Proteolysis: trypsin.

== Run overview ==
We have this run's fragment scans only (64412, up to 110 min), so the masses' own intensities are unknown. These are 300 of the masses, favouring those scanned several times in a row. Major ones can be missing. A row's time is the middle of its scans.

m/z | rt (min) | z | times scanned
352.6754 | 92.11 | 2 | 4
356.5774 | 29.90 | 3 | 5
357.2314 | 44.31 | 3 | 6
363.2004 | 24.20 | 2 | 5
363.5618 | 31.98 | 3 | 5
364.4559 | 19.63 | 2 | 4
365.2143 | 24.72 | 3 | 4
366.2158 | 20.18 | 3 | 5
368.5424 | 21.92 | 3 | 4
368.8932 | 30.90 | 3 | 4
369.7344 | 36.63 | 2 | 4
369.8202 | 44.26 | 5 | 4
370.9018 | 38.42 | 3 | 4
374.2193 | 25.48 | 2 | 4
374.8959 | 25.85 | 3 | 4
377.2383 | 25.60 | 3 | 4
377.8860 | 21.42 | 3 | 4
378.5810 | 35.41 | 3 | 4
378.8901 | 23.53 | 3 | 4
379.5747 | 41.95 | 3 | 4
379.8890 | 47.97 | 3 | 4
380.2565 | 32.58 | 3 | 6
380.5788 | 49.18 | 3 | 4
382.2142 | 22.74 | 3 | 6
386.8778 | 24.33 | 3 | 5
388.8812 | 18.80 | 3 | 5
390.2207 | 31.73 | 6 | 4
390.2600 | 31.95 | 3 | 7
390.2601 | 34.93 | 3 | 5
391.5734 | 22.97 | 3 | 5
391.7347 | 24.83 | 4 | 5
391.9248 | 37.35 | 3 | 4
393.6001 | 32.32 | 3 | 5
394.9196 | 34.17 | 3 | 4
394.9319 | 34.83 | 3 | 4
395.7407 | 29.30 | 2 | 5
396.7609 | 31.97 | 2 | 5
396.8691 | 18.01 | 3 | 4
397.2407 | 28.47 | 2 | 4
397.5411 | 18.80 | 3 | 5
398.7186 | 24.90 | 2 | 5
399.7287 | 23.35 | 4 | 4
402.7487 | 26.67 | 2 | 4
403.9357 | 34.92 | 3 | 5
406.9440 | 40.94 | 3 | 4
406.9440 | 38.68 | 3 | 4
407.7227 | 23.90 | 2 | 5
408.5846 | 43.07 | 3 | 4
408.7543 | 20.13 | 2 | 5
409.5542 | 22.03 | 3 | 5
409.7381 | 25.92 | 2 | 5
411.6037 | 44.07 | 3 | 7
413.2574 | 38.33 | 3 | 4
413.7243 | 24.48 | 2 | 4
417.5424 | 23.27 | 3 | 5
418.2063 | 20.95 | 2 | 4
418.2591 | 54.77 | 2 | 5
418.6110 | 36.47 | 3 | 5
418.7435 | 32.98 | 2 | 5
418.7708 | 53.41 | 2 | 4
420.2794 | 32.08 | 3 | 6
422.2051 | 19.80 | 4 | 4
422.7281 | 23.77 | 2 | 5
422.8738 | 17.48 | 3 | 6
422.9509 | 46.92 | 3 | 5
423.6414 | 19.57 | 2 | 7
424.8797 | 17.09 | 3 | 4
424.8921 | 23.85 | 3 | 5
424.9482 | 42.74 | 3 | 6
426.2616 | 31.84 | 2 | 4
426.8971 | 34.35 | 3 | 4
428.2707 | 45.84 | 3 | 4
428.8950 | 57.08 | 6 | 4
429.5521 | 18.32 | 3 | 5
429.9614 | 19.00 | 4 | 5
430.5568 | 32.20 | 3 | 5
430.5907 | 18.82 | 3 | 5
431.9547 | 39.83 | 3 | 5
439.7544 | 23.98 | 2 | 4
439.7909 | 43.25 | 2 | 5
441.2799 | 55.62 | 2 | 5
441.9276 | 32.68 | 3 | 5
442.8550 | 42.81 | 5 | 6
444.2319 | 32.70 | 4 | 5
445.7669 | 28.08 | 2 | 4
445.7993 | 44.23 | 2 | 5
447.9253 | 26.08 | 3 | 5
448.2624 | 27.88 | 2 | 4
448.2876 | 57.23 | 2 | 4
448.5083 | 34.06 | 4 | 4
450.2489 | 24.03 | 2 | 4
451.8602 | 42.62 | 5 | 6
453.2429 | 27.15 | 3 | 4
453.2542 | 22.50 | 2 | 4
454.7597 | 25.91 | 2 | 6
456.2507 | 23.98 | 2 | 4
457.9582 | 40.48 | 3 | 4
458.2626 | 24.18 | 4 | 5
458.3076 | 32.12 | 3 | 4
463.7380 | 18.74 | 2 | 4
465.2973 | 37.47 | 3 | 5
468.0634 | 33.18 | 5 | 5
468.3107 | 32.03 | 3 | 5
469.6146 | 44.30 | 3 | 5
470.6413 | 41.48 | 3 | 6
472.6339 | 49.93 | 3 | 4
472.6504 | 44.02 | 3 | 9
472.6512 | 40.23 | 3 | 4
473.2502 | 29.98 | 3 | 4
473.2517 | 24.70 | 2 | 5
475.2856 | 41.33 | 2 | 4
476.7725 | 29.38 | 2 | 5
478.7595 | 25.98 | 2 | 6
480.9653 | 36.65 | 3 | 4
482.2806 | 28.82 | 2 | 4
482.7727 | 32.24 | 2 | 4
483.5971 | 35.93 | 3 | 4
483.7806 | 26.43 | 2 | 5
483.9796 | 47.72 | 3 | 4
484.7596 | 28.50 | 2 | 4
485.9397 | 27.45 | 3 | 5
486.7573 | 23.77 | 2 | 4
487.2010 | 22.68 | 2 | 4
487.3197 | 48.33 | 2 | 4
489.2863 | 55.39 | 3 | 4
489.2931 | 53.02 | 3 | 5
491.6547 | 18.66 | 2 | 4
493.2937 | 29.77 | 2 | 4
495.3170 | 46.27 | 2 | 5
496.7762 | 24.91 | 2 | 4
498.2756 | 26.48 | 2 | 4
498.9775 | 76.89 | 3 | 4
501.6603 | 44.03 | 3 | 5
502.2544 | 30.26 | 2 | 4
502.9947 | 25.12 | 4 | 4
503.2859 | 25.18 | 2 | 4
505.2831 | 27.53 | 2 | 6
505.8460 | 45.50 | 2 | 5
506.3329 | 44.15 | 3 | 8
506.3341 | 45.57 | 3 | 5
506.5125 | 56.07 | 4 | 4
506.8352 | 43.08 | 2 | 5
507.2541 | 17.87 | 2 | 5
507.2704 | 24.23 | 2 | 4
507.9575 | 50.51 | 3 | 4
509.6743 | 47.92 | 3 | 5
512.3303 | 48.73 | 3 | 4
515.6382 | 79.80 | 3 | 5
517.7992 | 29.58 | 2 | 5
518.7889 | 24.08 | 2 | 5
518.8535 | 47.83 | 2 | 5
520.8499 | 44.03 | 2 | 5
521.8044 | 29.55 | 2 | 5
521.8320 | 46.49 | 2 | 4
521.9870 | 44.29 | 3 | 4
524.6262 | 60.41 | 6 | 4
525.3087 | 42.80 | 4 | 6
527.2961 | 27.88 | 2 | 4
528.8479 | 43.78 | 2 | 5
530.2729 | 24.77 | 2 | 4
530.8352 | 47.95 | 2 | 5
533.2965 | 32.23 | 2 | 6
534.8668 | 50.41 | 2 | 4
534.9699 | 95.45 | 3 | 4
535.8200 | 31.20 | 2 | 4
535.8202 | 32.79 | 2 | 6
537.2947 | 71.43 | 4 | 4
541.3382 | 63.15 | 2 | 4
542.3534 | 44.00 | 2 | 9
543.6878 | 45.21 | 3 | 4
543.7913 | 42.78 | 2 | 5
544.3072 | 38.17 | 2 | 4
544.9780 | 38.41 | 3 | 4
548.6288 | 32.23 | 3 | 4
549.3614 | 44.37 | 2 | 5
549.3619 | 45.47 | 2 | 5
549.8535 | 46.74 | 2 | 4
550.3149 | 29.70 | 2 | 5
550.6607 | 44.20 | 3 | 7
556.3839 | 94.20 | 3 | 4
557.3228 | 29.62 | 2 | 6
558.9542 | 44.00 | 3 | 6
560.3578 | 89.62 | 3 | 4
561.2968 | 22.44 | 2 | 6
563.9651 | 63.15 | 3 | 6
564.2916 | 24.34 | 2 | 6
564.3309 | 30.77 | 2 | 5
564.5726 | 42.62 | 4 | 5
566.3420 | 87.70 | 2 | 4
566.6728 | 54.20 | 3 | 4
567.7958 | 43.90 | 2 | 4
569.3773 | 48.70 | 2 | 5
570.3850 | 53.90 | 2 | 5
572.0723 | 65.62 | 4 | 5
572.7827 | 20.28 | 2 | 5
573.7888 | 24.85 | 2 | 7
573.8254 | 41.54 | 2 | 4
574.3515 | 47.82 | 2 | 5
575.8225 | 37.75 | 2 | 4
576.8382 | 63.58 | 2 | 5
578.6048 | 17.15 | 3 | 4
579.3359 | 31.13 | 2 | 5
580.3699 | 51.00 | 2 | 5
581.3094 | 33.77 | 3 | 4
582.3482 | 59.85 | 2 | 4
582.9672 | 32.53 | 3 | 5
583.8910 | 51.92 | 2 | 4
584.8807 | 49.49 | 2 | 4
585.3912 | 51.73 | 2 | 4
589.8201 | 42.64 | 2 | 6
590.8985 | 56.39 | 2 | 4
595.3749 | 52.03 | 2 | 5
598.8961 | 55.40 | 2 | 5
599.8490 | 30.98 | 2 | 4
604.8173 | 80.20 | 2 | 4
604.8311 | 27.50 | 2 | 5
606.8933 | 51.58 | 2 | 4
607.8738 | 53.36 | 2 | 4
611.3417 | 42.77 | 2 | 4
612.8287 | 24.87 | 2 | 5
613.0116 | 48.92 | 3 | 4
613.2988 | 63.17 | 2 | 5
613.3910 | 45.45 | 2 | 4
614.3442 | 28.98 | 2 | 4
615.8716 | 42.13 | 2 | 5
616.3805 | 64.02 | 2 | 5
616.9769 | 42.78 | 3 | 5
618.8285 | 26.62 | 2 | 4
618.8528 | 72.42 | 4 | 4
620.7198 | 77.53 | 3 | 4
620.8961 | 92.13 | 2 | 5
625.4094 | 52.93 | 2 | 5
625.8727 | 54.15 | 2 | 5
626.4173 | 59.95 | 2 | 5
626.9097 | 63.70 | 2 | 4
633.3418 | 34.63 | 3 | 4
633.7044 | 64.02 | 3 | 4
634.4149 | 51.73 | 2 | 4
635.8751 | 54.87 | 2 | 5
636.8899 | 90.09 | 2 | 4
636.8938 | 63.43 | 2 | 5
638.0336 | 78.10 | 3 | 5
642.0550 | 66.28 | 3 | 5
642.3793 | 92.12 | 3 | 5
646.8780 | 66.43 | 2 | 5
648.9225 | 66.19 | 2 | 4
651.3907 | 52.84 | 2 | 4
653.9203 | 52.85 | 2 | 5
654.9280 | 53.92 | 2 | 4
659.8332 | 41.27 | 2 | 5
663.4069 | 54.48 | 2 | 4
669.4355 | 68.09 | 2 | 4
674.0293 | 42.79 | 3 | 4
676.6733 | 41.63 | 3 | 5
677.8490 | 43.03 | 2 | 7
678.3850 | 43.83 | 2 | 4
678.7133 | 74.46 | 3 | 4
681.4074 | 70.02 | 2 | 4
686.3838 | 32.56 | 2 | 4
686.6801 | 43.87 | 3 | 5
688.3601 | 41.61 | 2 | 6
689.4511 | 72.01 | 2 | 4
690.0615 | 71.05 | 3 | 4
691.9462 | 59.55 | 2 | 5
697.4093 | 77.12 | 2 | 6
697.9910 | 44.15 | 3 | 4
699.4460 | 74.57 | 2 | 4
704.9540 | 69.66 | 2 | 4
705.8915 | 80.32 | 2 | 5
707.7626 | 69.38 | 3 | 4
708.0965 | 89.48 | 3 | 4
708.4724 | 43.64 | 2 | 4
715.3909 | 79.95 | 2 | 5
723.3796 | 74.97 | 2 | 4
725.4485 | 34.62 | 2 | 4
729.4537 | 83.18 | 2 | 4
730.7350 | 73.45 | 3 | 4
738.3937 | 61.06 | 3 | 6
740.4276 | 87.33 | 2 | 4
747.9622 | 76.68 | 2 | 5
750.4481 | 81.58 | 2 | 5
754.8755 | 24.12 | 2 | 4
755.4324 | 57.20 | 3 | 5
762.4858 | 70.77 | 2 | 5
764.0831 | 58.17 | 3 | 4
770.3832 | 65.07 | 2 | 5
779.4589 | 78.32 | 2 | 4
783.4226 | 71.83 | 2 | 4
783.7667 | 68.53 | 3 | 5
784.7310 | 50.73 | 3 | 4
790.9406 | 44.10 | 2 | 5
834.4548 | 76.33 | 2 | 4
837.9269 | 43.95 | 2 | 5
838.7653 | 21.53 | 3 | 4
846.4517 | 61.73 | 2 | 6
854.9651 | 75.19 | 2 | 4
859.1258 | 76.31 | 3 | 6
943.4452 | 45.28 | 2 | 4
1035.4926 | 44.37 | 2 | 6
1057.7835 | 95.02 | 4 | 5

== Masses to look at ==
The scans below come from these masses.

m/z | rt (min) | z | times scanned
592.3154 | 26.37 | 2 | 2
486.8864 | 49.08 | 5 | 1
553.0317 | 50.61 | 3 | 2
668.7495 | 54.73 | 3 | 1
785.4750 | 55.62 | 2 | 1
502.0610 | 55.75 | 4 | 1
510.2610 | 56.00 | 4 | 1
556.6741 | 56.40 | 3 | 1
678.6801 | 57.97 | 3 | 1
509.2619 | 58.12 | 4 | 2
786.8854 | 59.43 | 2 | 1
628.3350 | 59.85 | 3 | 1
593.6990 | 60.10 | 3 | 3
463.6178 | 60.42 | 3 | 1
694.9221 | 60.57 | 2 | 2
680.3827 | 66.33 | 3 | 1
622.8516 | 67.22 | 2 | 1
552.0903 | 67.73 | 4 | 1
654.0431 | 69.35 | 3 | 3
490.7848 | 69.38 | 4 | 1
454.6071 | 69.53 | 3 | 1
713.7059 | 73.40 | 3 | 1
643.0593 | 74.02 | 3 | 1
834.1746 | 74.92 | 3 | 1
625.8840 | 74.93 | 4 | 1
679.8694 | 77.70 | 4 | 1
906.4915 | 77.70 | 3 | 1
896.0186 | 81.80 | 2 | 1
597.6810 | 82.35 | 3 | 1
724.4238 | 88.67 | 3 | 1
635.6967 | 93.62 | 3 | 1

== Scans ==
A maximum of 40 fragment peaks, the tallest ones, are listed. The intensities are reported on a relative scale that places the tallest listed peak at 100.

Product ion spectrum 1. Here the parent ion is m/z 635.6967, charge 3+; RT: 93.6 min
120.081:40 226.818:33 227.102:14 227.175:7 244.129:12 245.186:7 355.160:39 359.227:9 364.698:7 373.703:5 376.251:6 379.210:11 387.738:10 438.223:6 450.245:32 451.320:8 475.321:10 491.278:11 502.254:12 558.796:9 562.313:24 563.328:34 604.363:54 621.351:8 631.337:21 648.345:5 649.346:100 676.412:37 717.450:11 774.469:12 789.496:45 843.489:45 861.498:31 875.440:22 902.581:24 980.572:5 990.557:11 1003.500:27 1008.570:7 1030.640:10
Fragment annotation: 379.210 is y3, 450.245 is y4, 563.328 is y5, 676.412 is y6, 789.496 is y7, 902.581 is y8, 1030.640 is y9, 491.278 is b2, 562.313 is b3, 649.346 is b4, 875.440 is b6, 1003.500 is b7, 631.337 is b4-H2O, 621.351 is a4, 227.102 is internal PE, 227.175 is internal IL, 355.160 is internal PEQ, 120.081 is imm. F
Best candidate: [TMTpro]-GEASPEQILLLAFGR
Confidence in the match: 0.99

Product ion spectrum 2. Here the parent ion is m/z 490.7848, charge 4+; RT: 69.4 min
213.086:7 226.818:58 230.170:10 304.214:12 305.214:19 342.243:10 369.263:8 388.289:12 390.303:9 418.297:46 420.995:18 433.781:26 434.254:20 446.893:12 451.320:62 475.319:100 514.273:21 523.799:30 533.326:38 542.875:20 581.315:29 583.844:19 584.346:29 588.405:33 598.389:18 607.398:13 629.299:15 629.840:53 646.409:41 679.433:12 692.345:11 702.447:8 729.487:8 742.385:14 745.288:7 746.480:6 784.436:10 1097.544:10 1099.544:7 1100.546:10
Fragment annotation: 304.214 is y2++, 523.799 is y5++, 581.315 is y6++, 629.840 is y7++, 418.297 is b1, 475.319 is b2, 588.405 is b3, 702.447 is b4, 390.303 is a1, 305.214 is cleaved tag
Best candidate: [TMTpro]-LGINPDFYEK[TMTpro]R
Confidence in the match: 0.99

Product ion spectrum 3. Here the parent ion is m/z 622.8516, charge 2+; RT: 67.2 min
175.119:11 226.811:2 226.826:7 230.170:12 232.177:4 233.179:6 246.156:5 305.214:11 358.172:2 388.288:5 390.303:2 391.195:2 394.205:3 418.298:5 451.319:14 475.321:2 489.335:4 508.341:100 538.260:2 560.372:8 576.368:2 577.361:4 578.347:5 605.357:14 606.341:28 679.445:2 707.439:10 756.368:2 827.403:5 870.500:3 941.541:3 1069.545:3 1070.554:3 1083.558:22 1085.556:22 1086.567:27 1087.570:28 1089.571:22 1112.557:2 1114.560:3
Fragment annotation: 175.119 is y1, 538.260 is y4, 756.368 is y6, 827.403 is y7, 418.298 is b1, 489.335 is b2, 560.372 is b3, 707.439 is b4, 870.500 is b5, 941.541 is b6, 358.172 is y3-NH3, 390.303 is a1, 679.445 is a4, 305.214 is cleaved tag
Best candidate: [TMTpro]-LAAFYAER
Confidence in the match: 0.90

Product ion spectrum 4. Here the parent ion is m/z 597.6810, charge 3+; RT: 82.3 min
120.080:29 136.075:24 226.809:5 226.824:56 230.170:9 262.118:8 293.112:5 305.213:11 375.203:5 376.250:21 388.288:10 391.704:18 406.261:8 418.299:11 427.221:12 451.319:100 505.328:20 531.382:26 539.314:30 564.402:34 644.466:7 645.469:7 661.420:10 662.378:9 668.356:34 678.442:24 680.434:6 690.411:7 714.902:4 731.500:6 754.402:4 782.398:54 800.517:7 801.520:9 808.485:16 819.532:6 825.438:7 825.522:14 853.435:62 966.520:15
Fragment annotation: 451.319 is y1, 564.402 is y2, 678.442 is y3, 376.250 is b1, 539.314 is b2, 668.356 is b3, 782.398 is b4, 853.435 is b5, 966.520 is b6, 661.420 is y3-NH3, 808.485 is y4-NH3, 754.402 is a4, 825.438 is a5, 262.118 is internal FN, 293.112 is internal YE, 375.203 is internal LFN, 120.080 is imm. F, 136.075 is imm. Y, 305.213 is cleaved tag
Best candidate: [TMTpro]-AYENALFNLK[TMTpro]
Confidence in the match: 0.99

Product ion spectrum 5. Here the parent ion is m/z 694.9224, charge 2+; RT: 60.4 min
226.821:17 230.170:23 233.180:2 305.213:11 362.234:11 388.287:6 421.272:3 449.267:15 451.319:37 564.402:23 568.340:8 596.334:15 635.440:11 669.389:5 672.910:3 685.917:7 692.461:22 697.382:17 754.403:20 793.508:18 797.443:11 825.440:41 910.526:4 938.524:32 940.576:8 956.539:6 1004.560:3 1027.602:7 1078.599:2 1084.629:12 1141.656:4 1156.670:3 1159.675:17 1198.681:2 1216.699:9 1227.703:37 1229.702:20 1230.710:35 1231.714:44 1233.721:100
Fragment annotation: 451.319 is y1, 564.402 is y2, 635.440 is y3, 692.461 is y4, 793.508 is y5, 940.576 is y6, 1027.602 is y7, 362.234 is b1, 449.267 is b2, 596.334 is b3, 697.382 is b4, 754.403 is b5, 825.440 is b6, 938.524 is b7, 421.272 is a2, 568.340 is a3, 669.389 is a4, 797.443 is a6, 910.526 is a7, 685.917 is parent-H2O++, 305.213 is cleaved tag
Best candidate: [TMTpro]-GSFTGALK[TMTpro]
Confidence in the match: 0.99

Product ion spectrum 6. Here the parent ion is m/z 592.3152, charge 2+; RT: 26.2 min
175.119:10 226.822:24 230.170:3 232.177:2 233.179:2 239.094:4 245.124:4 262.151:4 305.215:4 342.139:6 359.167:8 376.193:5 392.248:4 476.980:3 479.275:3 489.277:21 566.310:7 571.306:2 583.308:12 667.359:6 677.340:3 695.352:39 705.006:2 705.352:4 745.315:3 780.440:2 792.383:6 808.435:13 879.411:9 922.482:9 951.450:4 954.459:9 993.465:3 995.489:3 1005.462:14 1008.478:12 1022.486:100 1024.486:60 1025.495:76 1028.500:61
Fragment annotation: 175.119 is y1, 262.151 is y2, 376.193 is y3, 489.277 is y4, 705.352 is y6, 792.383 is y7, 392.248 is b1, 479.275 is b2, 566.310 is b3, 695.352 is b4, 808.435 is b5, 922.482 is b6, 245.124 is y2-NH3, 359.167 is y3-NH3, 677.340 is b4-H2O, 667.359 is a4, 780.440 is a5, 583.308 is parent-H2O++, 305.215 is cleaved tag
Best candidate: [TMTpro]-SSSEINSR
Confidence in the match: 0.99

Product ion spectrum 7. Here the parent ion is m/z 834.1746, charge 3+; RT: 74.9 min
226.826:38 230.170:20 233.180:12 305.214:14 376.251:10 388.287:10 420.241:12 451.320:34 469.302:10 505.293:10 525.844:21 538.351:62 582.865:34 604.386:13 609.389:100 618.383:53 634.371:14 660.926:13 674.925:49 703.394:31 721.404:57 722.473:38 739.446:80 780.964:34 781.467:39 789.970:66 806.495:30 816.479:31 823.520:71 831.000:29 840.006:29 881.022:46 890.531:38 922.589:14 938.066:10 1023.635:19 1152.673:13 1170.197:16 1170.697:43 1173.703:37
Fragment annotation: 451.320 is y1, 538.351 is y2, 609.389 is y3, 722.473 is y4, 823.520 is y5, 922.589 is y6, 1023.635 is y7, 1152.673 is y8, 376.251 is b1, 505.293 is b2, 469.302 is b3++, 525.844 is b4++, 582.865 is b5++, 618.383 is b6++, 674.925 is b7++, 739.446 is b8++, 789.970 is b9++, 806.495 is y5-NH3, 780.964 is b9-H2O++, 881.022 is b11-H2O++, 305.214 is cleaved tag, 781.467 is b9-H2O++ isotope
Best candidate: [TMTpro]-AEK[TMTpro]INALETVTIASK[TMTpro]
Confidence in the match: 0.99

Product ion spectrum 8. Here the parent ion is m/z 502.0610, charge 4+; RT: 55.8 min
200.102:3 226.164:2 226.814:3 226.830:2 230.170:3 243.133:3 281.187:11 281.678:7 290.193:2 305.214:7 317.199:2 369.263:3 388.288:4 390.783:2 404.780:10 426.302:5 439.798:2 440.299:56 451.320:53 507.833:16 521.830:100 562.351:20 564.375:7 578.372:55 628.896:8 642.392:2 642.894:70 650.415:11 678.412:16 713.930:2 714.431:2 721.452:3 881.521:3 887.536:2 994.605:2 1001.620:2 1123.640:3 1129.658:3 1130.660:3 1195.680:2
Fragment annotation: 451.320 is y1, 226.164 is y1++, 290.193 is y2++, 650.415 is y3, 721.452 is y4, 369.263 is b1++, 404.780 is b2++, 440.299 is b3++, 521.830 is b4++, 578.372 is b5++, 642.894 is b6++, 678.412 is b7++, 713.930 is b8++, 562.351 is y2-NH3, 281.678 is y2-NH3++, 317.199 is y3-NH3++, 200.102 is internal AQ, 243.133 is internal LE, 305.214 is cleaved tag, 714.431 is b8++ isotope
Best candidate: [TMTpro]-K[TMTpro]AAYLEAAQK[TMTpro]
Confidence in the match: 0.99

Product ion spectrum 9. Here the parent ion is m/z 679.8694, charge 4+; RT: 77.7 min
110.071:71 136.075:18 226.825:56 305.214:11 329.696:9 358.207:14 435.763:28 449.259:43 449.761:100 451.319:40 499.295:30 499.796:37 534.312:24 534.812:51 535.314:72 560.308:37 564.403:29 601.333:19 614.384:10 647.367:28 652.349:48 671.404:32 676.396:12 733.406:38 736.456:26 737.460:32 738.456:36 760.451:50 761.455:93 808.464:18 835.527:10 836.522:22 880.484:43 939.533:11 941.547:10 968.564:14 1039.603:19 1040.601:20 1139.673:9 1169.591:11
Fragment annotation: 451.319 is y1, 614.384 is y2, 671.404 is y3, 808.464 is y4, 560.308 is y7++, 652.349 is y9++, 676.396 is b4, 880.484 is b6, 1169.591 is b9-H2O, 110.071 is imm. H, 136.075 is imm. Y, 305.214 is cleaved tag
Best candidate: [TMTpro]-AQATGFYGSLLPSPDVHGYK[TMTpro]
Confidence in the match: 0.90

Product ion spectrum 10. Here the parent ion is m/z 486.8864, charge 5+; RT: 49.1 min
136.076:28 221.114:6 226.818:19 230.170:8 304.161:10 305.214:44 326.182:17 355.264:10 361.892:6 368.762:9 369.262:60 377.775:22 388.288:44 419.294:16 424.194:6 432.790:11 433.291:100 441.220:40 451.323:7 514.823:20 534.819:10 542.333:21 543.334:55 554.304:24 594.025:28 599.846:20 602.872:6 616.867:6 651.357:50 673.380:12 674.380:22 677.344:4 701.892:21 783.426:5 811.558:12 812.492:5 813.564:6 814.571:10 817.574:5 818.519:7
Fragment annotation: 304.161 is y2, 441.220 is y3, 221.114 is y3++, 554.304 is y4, 651.357 is y5, 326.182 is y5++, 542.333 is y6++, 361.892 is y6+++, 599.846 is y7++, 673.380 is y8++, 701.892 is y9++, 783.426 is y10++, 369.262 is b1++, 433.291 is b2++, 514.823 is b3++, 543.334 is b4++, 616.867 is b5++, 674.380 is b6++, 594.025 is b7+++, 424.194 is y3-NH3, 534.819 is b4-NH3++, 136.076 is imm. Y, 305.214 is cleaved tag
Best candidate: [TMTpro]-K[TMTpro]QYGFDK[TMTpro]PLHER
Confidence in the match: 0.99

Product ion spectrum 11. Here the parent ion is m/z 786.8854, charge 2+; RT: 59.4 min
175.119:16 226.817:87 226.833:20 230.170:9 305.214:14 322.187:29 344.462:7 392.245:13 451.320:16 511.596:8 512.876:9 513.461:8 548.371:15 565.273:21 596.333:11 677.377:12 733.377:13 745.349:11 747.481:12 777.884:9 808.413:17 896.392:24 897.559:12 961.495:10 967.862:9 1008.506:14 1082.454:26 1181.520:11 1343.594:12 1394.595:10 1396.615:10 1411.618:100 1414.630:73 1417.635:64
Fragment annotation: 175.119 is y1, 322.187 is y2, 565.273 is y4, 896.392 is y7, 1082.454 is y9, 1181.520 is y10, 392.245 is b1, 677.377 is b4, 808.413 is b5, 1008.506 is b7, 777.884 is parent-H2O++, 305.214 is cleaved tag
Best candidate: [TMTpro]-SVGEMAENQ[Deamidated]FR
Confidence in the match: 0.85
Competing matches: [TMTpro]-SVGEMAEN[Deamidated]QFR, 0.15

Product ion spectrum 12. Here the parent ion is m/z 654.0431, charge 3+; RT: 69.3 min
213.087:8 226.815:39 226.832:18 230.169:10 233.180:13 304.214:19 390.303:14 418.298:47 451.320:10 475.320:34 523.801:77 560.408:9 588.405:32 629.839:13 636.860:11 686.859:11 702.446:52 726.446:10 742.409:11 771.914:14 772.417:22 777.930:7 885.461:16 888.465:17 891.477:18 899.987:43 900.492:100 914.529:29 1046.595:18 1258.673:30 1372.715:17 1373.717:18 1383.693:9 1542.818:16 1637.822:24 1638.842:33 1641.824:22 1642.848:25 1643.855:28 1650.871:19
Same neutral mass as scan 2, at another charge and at about the same time. Shared peaks include that scan's b1, b2, b3, b4, y2++, y5++ and y7++.
Fragment annotation: 304.214 is y2++, 1046.595 is y5, 523.801 is y5++, 1258.673 is y7, 629.839 is y7++, 1372.715 is y8, 686.859 is y8++, 1542.818 is y10, 771.914 is y10++, 418.298 is b1, 475.320 is b2, 588.405 is b3, 702.446 is b4, 914.529 is b6, 390.303 is a1, 560.408 is a3, 213.087 is internal PD, 772.417 is y10++ isotope, 1373.717 is y8 isotope
Best candidate: [TMTpro]-LGINPDFYEK[TMTpro]R
Confidence in the match: 0.99

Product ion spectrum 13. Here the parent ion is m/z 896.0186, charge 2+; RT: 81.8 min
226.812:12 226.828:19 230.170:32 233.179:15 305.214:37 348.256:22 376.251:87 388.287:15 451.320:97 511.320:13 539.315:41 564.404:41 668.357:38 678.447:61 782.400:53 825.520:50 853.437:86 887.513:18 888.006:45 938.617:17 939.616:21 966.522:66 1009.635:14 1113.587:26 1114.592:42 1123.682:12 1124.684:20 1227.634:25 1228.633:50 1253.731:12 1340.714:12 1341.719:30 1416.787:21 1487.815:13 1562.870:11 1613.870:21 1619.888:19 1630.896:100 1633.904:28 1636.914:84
The same neutral mass as scan 4, at another charge. Shared peaks include scan 4's b2, b3, b4, b5, b6, y1, y2 and y3.
Fragment annotation: 451.320 is y1, 564.404 is y2, 678.447 is y3, 825.520 is y4, 1009.635 is y6, 1123.682 is y7, 376.251 is b1, 539.315 is b2, 668.357 is b3, 782.400 is b4, 853.437 is b5, 966.522 is b6, 1113.587 is b7, 1227.634 is b8, 1340.714 is b9, 348.256 is a1, 511.320 is a2, 887.513 is parent-NH3++, 305.214 is cleaved tag
Best candidate: [TMTpro]-AYENALFNLK[TMTpro]
Confidence in the match: 0.99

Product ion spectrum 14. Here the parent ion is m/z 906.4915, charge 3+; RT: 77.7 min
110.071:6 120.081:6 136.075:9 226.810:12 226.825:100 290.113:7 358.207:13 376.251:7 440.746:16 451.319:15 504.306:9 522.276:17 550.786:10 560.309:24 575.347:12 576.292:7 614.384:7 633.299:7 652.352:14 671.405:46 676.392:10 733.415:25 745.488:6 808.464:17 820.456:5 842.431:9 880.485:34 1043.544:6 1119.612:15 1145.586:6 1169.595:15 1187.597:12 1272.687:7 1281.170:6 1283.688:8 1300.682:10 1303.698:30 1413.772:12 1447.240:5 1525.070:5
Fragment annotation: 451.319 is y1, 614.384 is y2, 671.405 is y3, 808.464 is y4, 1119.612 is y7, 560.309 is y7++, 1303.698 is y9, 652.352 is y9++, 376.251 is b1, 504.306 is b2, 575.347 is b3, 676.392 is b4, 733.415 is b5, 880.485 is b6, 1043.544 is b7, 1187.597 is b9, 1300.682 is b10, 1413.772 is b11, 1169.595 is b9-H2O, 1272.687 is a10, 633.299 is internal PSPDVH, 110.071 is imm. H, 120.081 is imm. F, 136.075 is imm. Y
Best candidate: [TMTpro]-AQATGFYGSLLPSPDVHGYK[TMTpro] at M+1
Confidence in the match: 0.99

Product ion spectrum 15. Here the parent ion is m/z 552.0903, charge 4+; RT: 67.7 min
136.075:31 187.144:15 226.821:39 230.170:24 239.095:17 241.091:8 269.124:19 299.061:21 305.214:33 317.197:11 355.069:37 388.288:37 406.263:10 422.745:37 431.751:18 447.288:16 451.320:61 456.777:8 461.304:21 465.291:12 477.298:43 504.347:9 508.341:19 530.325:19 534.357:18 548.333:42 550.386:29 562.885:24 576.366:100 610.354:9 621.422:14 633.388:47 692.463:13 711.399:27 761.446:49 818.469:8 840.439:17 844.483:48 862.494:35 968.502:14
Fragment annotation: 451.320 is y1, 550.386 is y2, 621.422 is y3, 692.463 is y4, 562.885 is y5++, 447.288 is b2, 548.333 is b3, 711.399 is b4, 840.439 is b5, 968.502 is b6, 530.325 is b3-H2O, 136.075 is imm. Y, 305.214 is cleaved tag
Best candidate: [TMTpro]-AATYEQIK[TMTpro]AAVK[TMTpro]
Confidence in the match: 0.99

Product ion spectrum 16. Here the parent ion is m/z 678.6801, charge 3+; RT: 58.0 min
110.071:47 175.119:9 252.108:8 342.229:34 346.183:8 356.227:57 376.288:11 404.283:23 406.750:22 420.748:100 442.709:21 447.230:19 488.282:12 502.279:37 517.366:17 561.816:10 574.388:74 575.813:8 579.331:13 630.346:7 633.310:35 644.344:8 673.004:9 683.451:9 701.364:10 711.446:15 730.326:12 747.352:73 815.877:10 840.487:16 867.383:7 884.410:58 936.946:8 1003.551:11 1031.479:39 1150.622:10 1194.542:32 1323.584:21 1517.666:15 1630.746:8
Fragment annotation: 175.119 is y1, 346.183 is y3, 447.230 is y4, 633.310 is y5, 747.352 is y6, 884.410 is y7, 442.709 is y7++, 1031.479 is y8, 1194.542 is y9, 1323.584 is y10, 1517.666 is y12, 1630.746 is y13, 815.877 is y13++, 404.283 is b1, 517.366 is b2, 574.388 is b3, 711.446 is b4, 356.227 is b4++, 840.487 is b5, 420.748 is b5++, 1003.551 is b6, 502.279 is b6++, 1150.622 is b7, 575.813 is b7++, 644.344 is b8++, 701.364 is b9++, 730.326 is y6-NH3, 867.383 is y7-NH3, 376.288 is a1, 683.451 is a4, 673.004 is parent-NH3+++, 252.108 is internal HN, 110.071 is imm. H
Best candidate: [TMTpro]-VIGHEYFHNWTGNR
Confidence in the match: 0.99

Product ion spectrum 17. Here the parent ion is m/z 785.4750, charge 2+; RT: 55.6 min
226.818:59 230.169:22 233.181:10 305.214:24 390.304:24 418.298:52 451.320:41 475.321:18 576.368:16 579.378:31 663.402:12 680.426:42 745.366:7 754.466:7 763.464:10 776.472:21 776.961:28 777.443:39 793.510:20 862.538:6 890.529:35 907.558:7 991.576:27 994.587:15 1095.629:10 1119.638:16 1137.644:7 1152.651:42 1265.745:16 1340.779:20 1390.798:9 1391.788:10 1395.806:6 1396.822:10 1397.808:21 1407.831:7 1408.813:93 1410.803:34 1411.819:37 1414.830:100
Fragment annotation: 451.320 is y1, 579.378 is y2, 680.426 is y3, 793.510 is y4, 907.558 is y5, 994.587 is y6, 1095.629 is y7, 1152.651 is y8, 418.298 is b1, 475.321 is b2, 576.368 is b3, 663.402 is b4, 777.443 is b5, 890.529 is b6, 991.576 is b7, 1119.638 is b8, 390.304 is a1, 862.538 is a6, 776.472 is parent-H2O++, 776.961 is parent-NH3++, 305.214 is cleaved tag
Best candidate: [TMTpro]-LGTSNLTQK[TMTpro]
Confidence in the match: 0.99

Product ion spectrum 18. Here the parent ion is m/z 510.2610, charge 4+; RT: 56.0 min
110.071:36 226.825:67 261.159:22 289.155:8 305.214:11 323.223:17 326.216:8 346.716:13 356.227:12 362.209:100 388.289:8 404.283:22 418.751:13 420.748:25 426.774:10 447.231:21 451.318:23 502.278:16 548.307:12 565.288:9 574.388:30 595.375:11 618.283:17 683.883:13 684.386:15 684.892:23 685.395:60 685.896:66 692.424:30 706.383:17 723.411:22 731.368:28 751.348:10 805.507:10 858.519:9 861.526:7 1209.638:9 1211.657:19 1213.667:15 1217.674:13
Relative to scan 16, the neutral mass is about 4.00 Da heavier. Shared peaks include scan 16's b1, b3, b4++, b5++, b6++ and y4. Moved by the same mass: that scan's y6 to 751.348.
Fragment annotation: 447.231 is y4, 751.348 is y6, 404.283 is b1, 574.388 is b3, 356.227 is b4++, 420.748 is b5++, 502.278 is b6++, 110.071 is imm. H, 305.214 is cleaved tag
Best candidate: [TMTpro]-VIGHEYFHNW[Trp->Kynurenin]TGNR
Confidence in the match: 0.85

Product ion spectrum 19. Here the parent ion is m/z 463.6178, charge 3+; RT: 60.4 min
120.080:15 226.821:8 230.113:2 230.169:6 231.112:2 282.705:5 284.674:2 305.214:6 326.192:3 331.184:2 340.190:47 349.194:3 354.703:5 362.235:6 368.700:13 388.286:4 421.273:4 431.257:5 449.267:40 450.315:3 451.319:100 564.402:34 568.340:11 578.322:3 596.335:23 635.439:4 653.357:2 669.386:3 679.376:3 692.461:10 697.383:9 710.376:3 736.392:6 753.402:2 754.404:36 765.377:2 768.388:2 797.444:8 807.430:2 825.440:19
The same neutral mass as scan 5, in a different charge state and at about the same time. Shared peaks include scan 5's b3, b4, b5, b6, y1, y2, y3 and y4.
Fragment annotation: 451.319 is y1, 564.402 is y2, 282.705 is y2++, 635.439 is y3, 692.461 is y4, 362.235 is b1, 449.267 is b2, 596.335 is b3, 697.383 is b4, 754.404 is b5, 825.440 is b6, 431.257 is b2-H2O, 578.322 is b3-H2O, 679.376 is b4-H2O, 736.392 is b5-H2O, 807.430 is b6-H2O, 421.273 is a2, 568.340 is a3, 669.386 is a4, 797.444 is a6, 230.113 is internal TGA, 120.080 is imm. F, 305.214 is cleaved tag
Best candidate: [TMTpro]-GSFTGALK[TMTpro]
Confidence in the match: 0.99

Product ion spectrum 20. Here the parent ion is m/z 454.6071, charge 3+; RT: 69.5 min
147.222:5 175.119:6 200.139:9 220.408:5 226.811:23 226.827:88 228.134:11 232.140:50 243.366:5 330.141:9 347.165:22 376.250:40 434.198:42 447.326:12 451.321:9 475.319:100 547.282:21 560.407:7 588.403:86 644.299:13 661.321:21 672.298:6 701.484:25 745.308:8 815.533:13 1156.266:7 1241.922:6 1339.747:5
Fragment annotation: 175.119 is y1, 232.140 is y2, 347.165 is y3, 434.198 is y4, 547.282 is y5, 661.321 is y6, 376.250 is b1, 475.319 is b2, 588.403 is b3, 701.484 is b4, 815.533 is b5, 330.141 is y3-NH3, 644.299 is y6-NH3, 447.326 is a2, 560.407 is a3, 200.139 is internal LN-CO, 228.134 is internal LN
Best candidate: [TMTpro]-AVLLNLSN[Deamidated]GR
Confidence in the match: 0.99

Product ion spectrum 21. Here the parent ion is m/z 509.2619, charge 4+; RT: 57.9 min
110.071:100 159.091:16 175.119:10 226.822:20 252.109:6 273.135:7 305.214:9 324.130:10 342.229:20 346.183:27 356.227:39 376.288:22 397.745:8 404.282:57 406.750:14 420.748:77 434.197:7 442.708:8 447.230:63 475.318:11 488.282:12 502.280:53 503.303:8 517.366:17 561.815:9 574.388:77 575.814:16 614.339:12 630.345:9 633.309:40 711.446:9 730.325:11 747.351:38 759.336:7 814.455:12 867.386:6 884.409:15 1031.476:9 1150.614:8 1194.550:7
The same neutral mass as scan 16, at another charge and at about the same time. Recurring here: scan 16's y3, y4, y5, y6, y7, y7++, y8 and y9.
Fragment annotation: 175.119 is y1, 346.183 is y3, 447.230 is y4, 633.309 is y5, 747.351 is y6, 884.409 is y7, 442.708 is y7++, 1031.476 is y8, 1194.550 is y9, 759.336 is y12++, 404.282 is b1, 517.366 is b2, 574.388 is b3, 711.446 is b4, 356.227 is b4++, 420.748 is b5++, 502.280 is b6++, 1150.614 is b7, 575.814 is b7++, 730.325 is y6-NH3, 867.386 is y7-NH3, 434.197 is y7-NH3++, 376.288 is a1, 252.109 is internal HN, 324.130 is internal GHE, 110.071 is imm. H, 159.091 is imm. W, 305.214 is cleaved tag
Best candidate: [TMTpro]-VIGHEYFHNWTGNR
Confidence in the match: 0.99

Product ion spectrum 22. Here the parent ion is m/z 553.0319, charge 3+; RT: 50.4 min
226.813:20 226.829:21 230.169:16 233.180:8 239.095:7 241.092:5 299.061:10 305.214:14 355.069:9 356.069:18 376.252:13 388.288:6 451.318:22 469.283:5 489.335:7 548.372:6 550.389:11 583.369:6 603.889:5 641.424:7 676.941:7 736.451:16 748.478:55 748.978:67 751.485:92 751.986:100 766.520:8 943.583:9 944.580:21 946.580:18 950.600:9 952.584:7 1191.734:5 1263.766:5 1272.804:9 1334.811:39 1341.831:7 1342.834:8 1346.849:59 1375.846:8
Fragment annotation: 451.318 is y1, 550.389 is y2, 736.451 is y4, 641.424 is y6++, 376.252 is b1, 489.335 is b2, 603.889 is b6++, 305.214 is cleaved tag
Best candidate: [TMTpro]-ALK[TMTpro]GEVK[TMTpro]
Confidence in the match: 0.75
Competing matches: [TMTpro]-ALK[TMTpro]DAVK[TMTpro], 0.10

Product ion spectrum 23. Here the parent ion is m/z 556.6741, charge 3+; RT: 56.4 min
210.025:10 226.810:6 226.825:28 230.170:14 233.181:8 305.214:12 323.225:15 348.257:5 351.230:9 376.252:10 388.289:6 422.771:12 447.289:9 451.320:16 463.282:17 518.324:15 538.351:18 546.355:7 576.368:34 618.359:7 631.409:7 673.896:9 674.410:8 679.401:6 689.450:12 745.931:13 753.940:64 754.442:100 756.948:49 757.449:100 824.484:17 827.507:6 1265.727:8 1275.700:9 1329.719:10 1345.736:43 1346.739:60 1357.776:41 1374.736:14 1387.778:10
Fragment annotation: 451.320 is y1, 824.484 is y4, 376.252 is b1, 447.289 is b2, 518.324 is b3, 631.409 is b4, 422.771 is b6++, 827.507 is b6-NH3, 348.257 is a1, 305.214 is cleaved tag
Best candidate: [TMTpro]-AAAIGRPFEK[TMTpro]
Confidence in the match: 0.90

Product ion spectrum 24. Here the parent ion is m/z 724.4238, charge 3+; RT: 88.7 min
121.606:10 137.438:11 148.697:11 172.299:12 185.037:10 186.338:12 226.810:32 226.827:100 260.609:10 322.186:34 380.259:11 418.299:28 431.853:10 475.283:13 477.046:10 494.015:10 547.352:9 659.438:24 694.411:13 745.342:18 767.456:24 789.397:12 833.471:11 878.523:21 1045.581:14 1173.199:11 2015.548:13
Fragment annotation: nothing assigned
Best candidate: unidentified

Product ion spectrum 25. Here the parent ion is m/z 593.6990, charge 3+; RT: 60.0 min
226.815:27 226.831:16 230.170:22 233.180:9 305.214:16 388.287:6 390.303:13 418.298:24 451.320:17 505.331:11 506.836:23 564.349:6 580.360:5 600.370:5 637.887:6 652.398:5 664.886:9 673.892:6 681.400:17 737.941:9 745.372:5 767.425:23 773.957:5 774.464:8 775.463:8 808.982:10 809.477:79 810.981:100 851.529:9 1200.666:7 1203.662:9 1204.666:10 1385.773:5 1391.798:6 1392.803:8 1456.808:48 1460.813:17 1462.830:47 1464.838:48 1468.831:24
Fragment annotation: 451.320 is y1, 580.360 is y2, 506.836 is y3++, 564.349 is y4++, 637.887 is y5++, 681.400 is y6++, 418.298 is b1, 505.331 is b2, 652.398 is b3, 767.425 is b4, 600.370 is b5++, 664.886 is b6++, 390.303 is a1, 305.214 is cleaved tag
Best candidate: [TMTpro]-LSFDK[TMTpro]EK[TMTpro]
Confidence in the match: 0.99

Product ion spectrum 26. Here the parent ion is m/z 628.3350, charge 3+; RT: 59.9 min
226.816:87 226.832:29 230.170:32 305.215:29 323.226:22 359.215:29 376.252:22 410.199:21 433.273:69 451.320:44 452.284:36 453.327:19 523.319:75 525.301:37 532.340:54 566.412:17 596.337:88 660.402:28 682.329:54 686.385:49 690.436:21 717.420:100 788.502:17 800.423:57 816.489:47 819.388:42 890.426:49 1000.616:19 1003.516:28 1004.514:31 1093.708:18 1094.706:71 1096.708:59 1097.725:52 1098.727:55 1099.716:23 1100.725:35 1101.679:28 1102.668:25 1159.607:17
Fragment annotation: 433.273 is b1, 532.340 is b2, 660.402 is b3, 717.420 is b4, 816.489 is b5, 1000.616 is b7, 682.329 is y5-CH4SO, 819.388 is y6-CH4SO, 890.426 is y7-CH4SO, 1003.516 is y8-CH4SO, 1159.607 is y10-CH4SO, 305.215 is cleaved tag, 1004.514 is y8-CH4SO isotope
Best candidate: [TMTpro]-QVQGVLAHNFYM[Oxidation]R
Confidence in the match: 0.99

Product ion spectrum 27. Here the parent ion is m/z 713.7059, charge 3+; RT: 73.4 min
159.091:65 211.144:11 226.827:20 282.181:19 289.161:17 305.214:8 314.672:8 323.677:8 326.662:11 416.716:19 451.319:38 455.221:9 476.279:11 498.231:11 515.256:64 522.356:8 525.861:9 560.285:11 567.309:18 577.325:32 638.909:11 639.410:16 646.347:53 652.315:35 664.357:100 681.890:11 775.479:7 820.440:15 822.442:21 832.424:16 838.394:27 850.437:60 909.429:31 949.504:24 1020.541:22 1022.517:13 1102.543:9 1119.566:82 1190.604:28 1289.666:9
Fragment annotation: 289.161 is y2, 515.256 is y4, 652.315 is y5, 326.662 is y5++, 838.394 is y6, 909.429 is y7, 455.221 is y7++, 1022.517 is y8, 1119.566 is y9, 560.285 is y9++, 1190.604 is y10, 1289.666 is y11, 832.424 is y14++, 476.279 is b2, 577.325 is b3, 664.357 is b4, 850.437 is b5, 949.504 is b6, 1020.541 is b7, 498.231 is y4-NH3, 1102.543 is y9-NH3, 646.347 is b4-H2O, 822.442 is a5, 211.144 is internal PL, 282.181 is internal APL, 159.091 is imm. W, 305.214 is cleaved tag
Best candidate: [TMTpro]-GNTSWVAPLAWHPENR
Confidence in the match: 0.99

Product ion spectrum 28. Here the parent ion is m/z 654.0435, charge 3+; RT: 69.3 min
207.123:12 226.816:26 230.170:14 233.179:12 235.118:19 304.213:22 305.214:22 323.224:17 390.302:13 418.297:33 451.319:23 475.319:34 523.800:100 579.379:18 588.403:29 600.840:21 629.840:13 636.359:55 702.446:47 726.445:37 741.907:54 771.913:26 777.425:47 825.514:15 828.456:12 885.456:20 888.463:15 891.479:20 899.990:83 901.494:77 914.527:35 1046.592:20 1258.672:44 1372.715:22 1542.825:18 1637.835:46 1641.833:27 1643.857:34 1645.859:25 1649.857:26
The same precursor as scan 12 and at about the same time. The peaks in common include that scan's y2++, y5, y5++, y7, y7++, y8, y10 and y10++.
Fragment annotation: 304.213 is y2++, 1046.592 is y5, 523.800 is y5++, 1258.672 is y7, 629.840 is y7++, 1372.715 is y8, 1542.825 is y10, 771.913 is y10++, 418.297 is b1, 475.319 is b2, 588.403 is b3, 702.446 is b4, 914.527 is b6, 390.302 is a1, 305.214 is cleaved tag
Best candidate: [TMTpro]-LGINPDFYEK[TMTpro]R
Confidence in the match: 0.99

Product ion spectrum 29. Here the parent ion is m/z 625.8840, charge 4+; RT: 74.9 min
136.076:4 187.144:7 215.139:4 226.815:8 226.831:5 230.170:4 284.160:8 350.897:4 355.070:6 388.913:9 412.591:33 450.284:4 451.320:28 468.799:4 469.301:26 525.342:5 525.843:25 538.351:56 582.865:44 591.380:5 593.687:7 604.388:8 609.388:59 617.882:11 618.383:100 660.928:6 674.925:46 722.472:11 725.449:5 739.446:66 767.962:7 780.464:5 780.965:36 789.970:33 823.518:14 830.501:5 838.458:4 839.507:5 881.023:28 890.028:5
The same neutral mass as scan 7, in a different charge state and at about the same time. The peaks in common include that scan's b7++, b8++, b9++, y1, y2, y3, y4 and y5.
Fragment annotation: 451.320 is y1, 538.351 is y2, 609.388 is y3, 722.472 is y4, 823.518 is y5, 469.301 is b3++, 525.843 is b4++, 582.865 is b5++, 618.383 is b6++, 674.925 is b7++, 739.446 is b8++, 789.970 is b9++, 839.507 is b10++, 890.028 is b11++, 591.380 is y3-H2O, 780.965 is b9-H2O++, 830.501 is b10-H2O++, 881.023 is b11-H2O++, 187.144 is internal TI-CO, 215.139 is internal TI
Best candidate: [TMTpro]-AEK[TMTpro]INALETVTIASK[TMTpro]
Confidence in the match: 0.99

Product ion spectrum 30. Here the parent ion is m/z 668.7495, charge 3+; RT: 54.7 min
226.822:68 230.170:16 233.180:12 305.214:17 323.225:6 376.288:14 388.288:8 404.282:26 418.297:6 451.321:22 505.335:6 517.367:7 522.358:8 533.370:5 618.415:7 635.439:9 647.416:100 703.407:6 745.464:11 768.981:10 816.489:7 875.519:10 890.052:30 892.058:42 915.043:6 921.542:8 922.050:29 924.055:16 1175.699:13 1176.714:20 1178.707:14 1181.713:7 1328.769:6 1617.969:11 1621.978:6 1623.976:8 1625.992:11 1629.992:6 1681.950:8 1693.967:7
Fragment annotation: 451.321 is y1, 404.282 is b1, 517.367 is b2, 618.415 is b3, 875.519 is b5, 376.288 is a1, 647.416 is parent-CH4SO+++, 305.214 is cleaved tag
Best candidate: [TMTpro]-VLTQEM[Oxidation]VK[TMTpro]K[TMTpro]
Confidence in the match: 0.90

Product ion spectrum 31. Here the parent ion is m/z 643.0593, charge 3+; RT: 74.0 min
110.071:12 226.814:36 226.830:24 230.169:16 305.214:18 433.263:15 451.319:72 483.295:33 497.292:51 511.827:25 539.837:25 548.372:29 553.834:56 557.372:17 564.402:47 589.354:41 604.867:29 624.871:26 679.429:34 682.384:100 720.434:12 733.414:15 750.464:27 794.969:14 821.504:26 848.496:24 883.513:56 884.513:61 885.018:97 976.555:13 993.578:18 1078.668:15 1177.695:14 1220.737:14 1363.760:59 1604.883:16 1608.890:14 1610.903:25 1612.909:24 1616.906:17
Fragment annotation: 451.319 is y1, 564.402 is y2, 679.429 is y3, 750.464 is y4, 821.504 is y5, 433.263 is b4++, 993.578 is b5, 497.292 is b5++, 553.834 is b6++, 1177.695 is b7, 589.354 is b7++, 624.871 is b8++, 1363.760 is b9, 682.384 is b9++, 557.372 is b2-NH3, 720.434 is b3-NH3, 848.496 is b4-NH3, 976.555 is b5-NH3, 305.214 is cleaved tag
Best candidate: [TMTpro]-RLYQQLAADLK[TMTpro]
Confidence in the match: 0.99

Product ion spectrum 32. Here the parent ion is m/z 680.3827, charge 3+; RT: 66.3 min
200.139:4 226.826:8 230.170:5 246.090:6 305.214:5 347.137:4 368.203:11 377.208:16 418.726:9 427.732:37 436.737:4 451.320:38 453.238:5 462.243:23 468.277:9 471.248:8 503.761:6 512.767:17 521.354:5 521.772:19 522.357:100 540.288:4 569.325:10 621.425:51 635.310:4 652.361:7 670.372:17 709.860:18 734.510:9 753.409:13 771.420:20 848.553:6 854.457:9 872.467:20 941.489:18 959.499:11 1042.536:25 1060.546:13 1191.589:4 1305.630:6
Fragment annotation: 451.320 is y1, 522.357 is y2, 621.425 is y3, 734.510 is y4, 848.553 is y5, 468.277 is b1, 569.325 is b2, 670.372 is b3, 771.420 is b4, 872.467 is b5, 959.499 is b6, 1060.546 is b7, 1191.589 is b8, 1305.630 is b9, 652.361 is b3-H2O, 753.409 is b4-H2O, 854.457 is b5-H2O, 941.489 is b6-H2O, 1042.536 is b7-H2O, 246.090 is internal MN, 347.137 is internal TMN, 305.214 is cleaved tag
Best candidate: [TMTpro]-YTTTTSTMNLVAK[TMTpro]
Confidence in the match: 0.99

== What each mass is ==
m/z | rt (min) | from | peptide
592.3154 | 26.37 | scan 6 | [TMTpro]-SSSEINSR
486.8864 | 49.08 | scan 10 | [TMTpro]-K[TMTpro]QYGFDK[TMTpro]PLHER
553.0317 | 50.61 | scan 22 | [TMTpro]-ALK[TMTpro]GEVK[TMTpro] (uncertain)
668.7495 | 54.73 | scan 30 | [TMTpro]-VLTQEM[Oxidation]VK[TMTpro]K[TMTpro]
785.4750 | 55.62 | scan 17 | [TMTpro]-LGTSNLTQK[TMTpro]
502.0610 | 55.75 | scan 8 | [TMTpro]-K[TMTpro]AAYLEAAQK[TMTpro]
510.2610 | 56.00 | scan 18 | [TMTpro]-VIGHEYFHNW[Trp->Kynurenin]TGNR
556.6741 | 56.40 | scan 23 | [TMTpro]-AAAIGRPFEK[TMTpro]
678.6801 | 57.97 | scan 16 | [TMTpro]-VIGHEYFHNWTGNR
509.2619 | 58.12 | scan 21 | [TMTpro]-VIGHEYFHNWTGNR
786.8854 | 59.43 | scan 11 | [TMTpro]-SVGEMAENQ[Deamidated]FR (site uncertain)
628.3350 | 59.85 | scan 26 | [TMTpro]-QVQGVLAHNFYM[Oxidation]R
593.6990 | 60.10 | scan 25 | [TMTpro]-LSFDK[TMTpro]EK[TMTpro]
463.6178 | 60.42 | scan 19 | [TMTpro]-GSFTGALK[TMTpro]
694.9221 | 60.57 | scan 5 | [TMTpro]-GSFTGALK[TMTpro]
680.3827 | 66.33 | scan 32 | [TMTpro]-YTTTTSTMNLVAK[TMTpro]
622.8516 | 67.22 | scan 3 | [TMTpro]-LAAFYAER
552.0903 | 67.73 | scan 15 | [TMTpro]-AATYEQIK[TMTpro]AAVK[TMTpro]
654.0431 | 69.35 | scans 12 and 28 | [TMTpro]-LGINPDFYEK[TMTpro]R
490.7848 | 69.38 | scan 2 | [TMTpro]-LGINPDFYEK[TMTpro]R
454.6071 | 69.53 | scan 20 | [TMTpro]-AVLLNLSN[Deamidated]GR
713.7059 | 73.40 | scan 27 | [TMTpro]-GNTSWVAPLAWHPENR
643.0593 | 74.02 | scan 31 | [TMTpro]-RLYQQLAADLK[TMTpro]
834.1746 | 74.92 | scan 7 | [TMTpro]-AEK[TMTpro]INALETVTIASK[TMTpro]
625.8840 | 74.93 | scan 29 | [TMTpro]-AEK[TMTpro]INALETVTIASK[TMTpro]
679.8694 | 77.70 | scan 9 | [TMTpro]-AQATGFYGSLLPSPDVHGYK[TMTpro]
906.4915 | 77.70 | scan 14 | [TMTpro]-AQATGFYGSLLPSPDVHGYK[TMTpro] at M+1
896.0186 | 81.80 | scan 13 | [TMTpro]-AYENALFNLK[TMTpro]
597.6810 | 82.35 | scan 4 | [TMTpro]-AYENALFNLK[TMTpro]
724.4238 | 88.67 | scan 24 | unassigned
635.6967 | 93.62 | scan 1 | [TMTpro]-GEASPEQILLLAFGR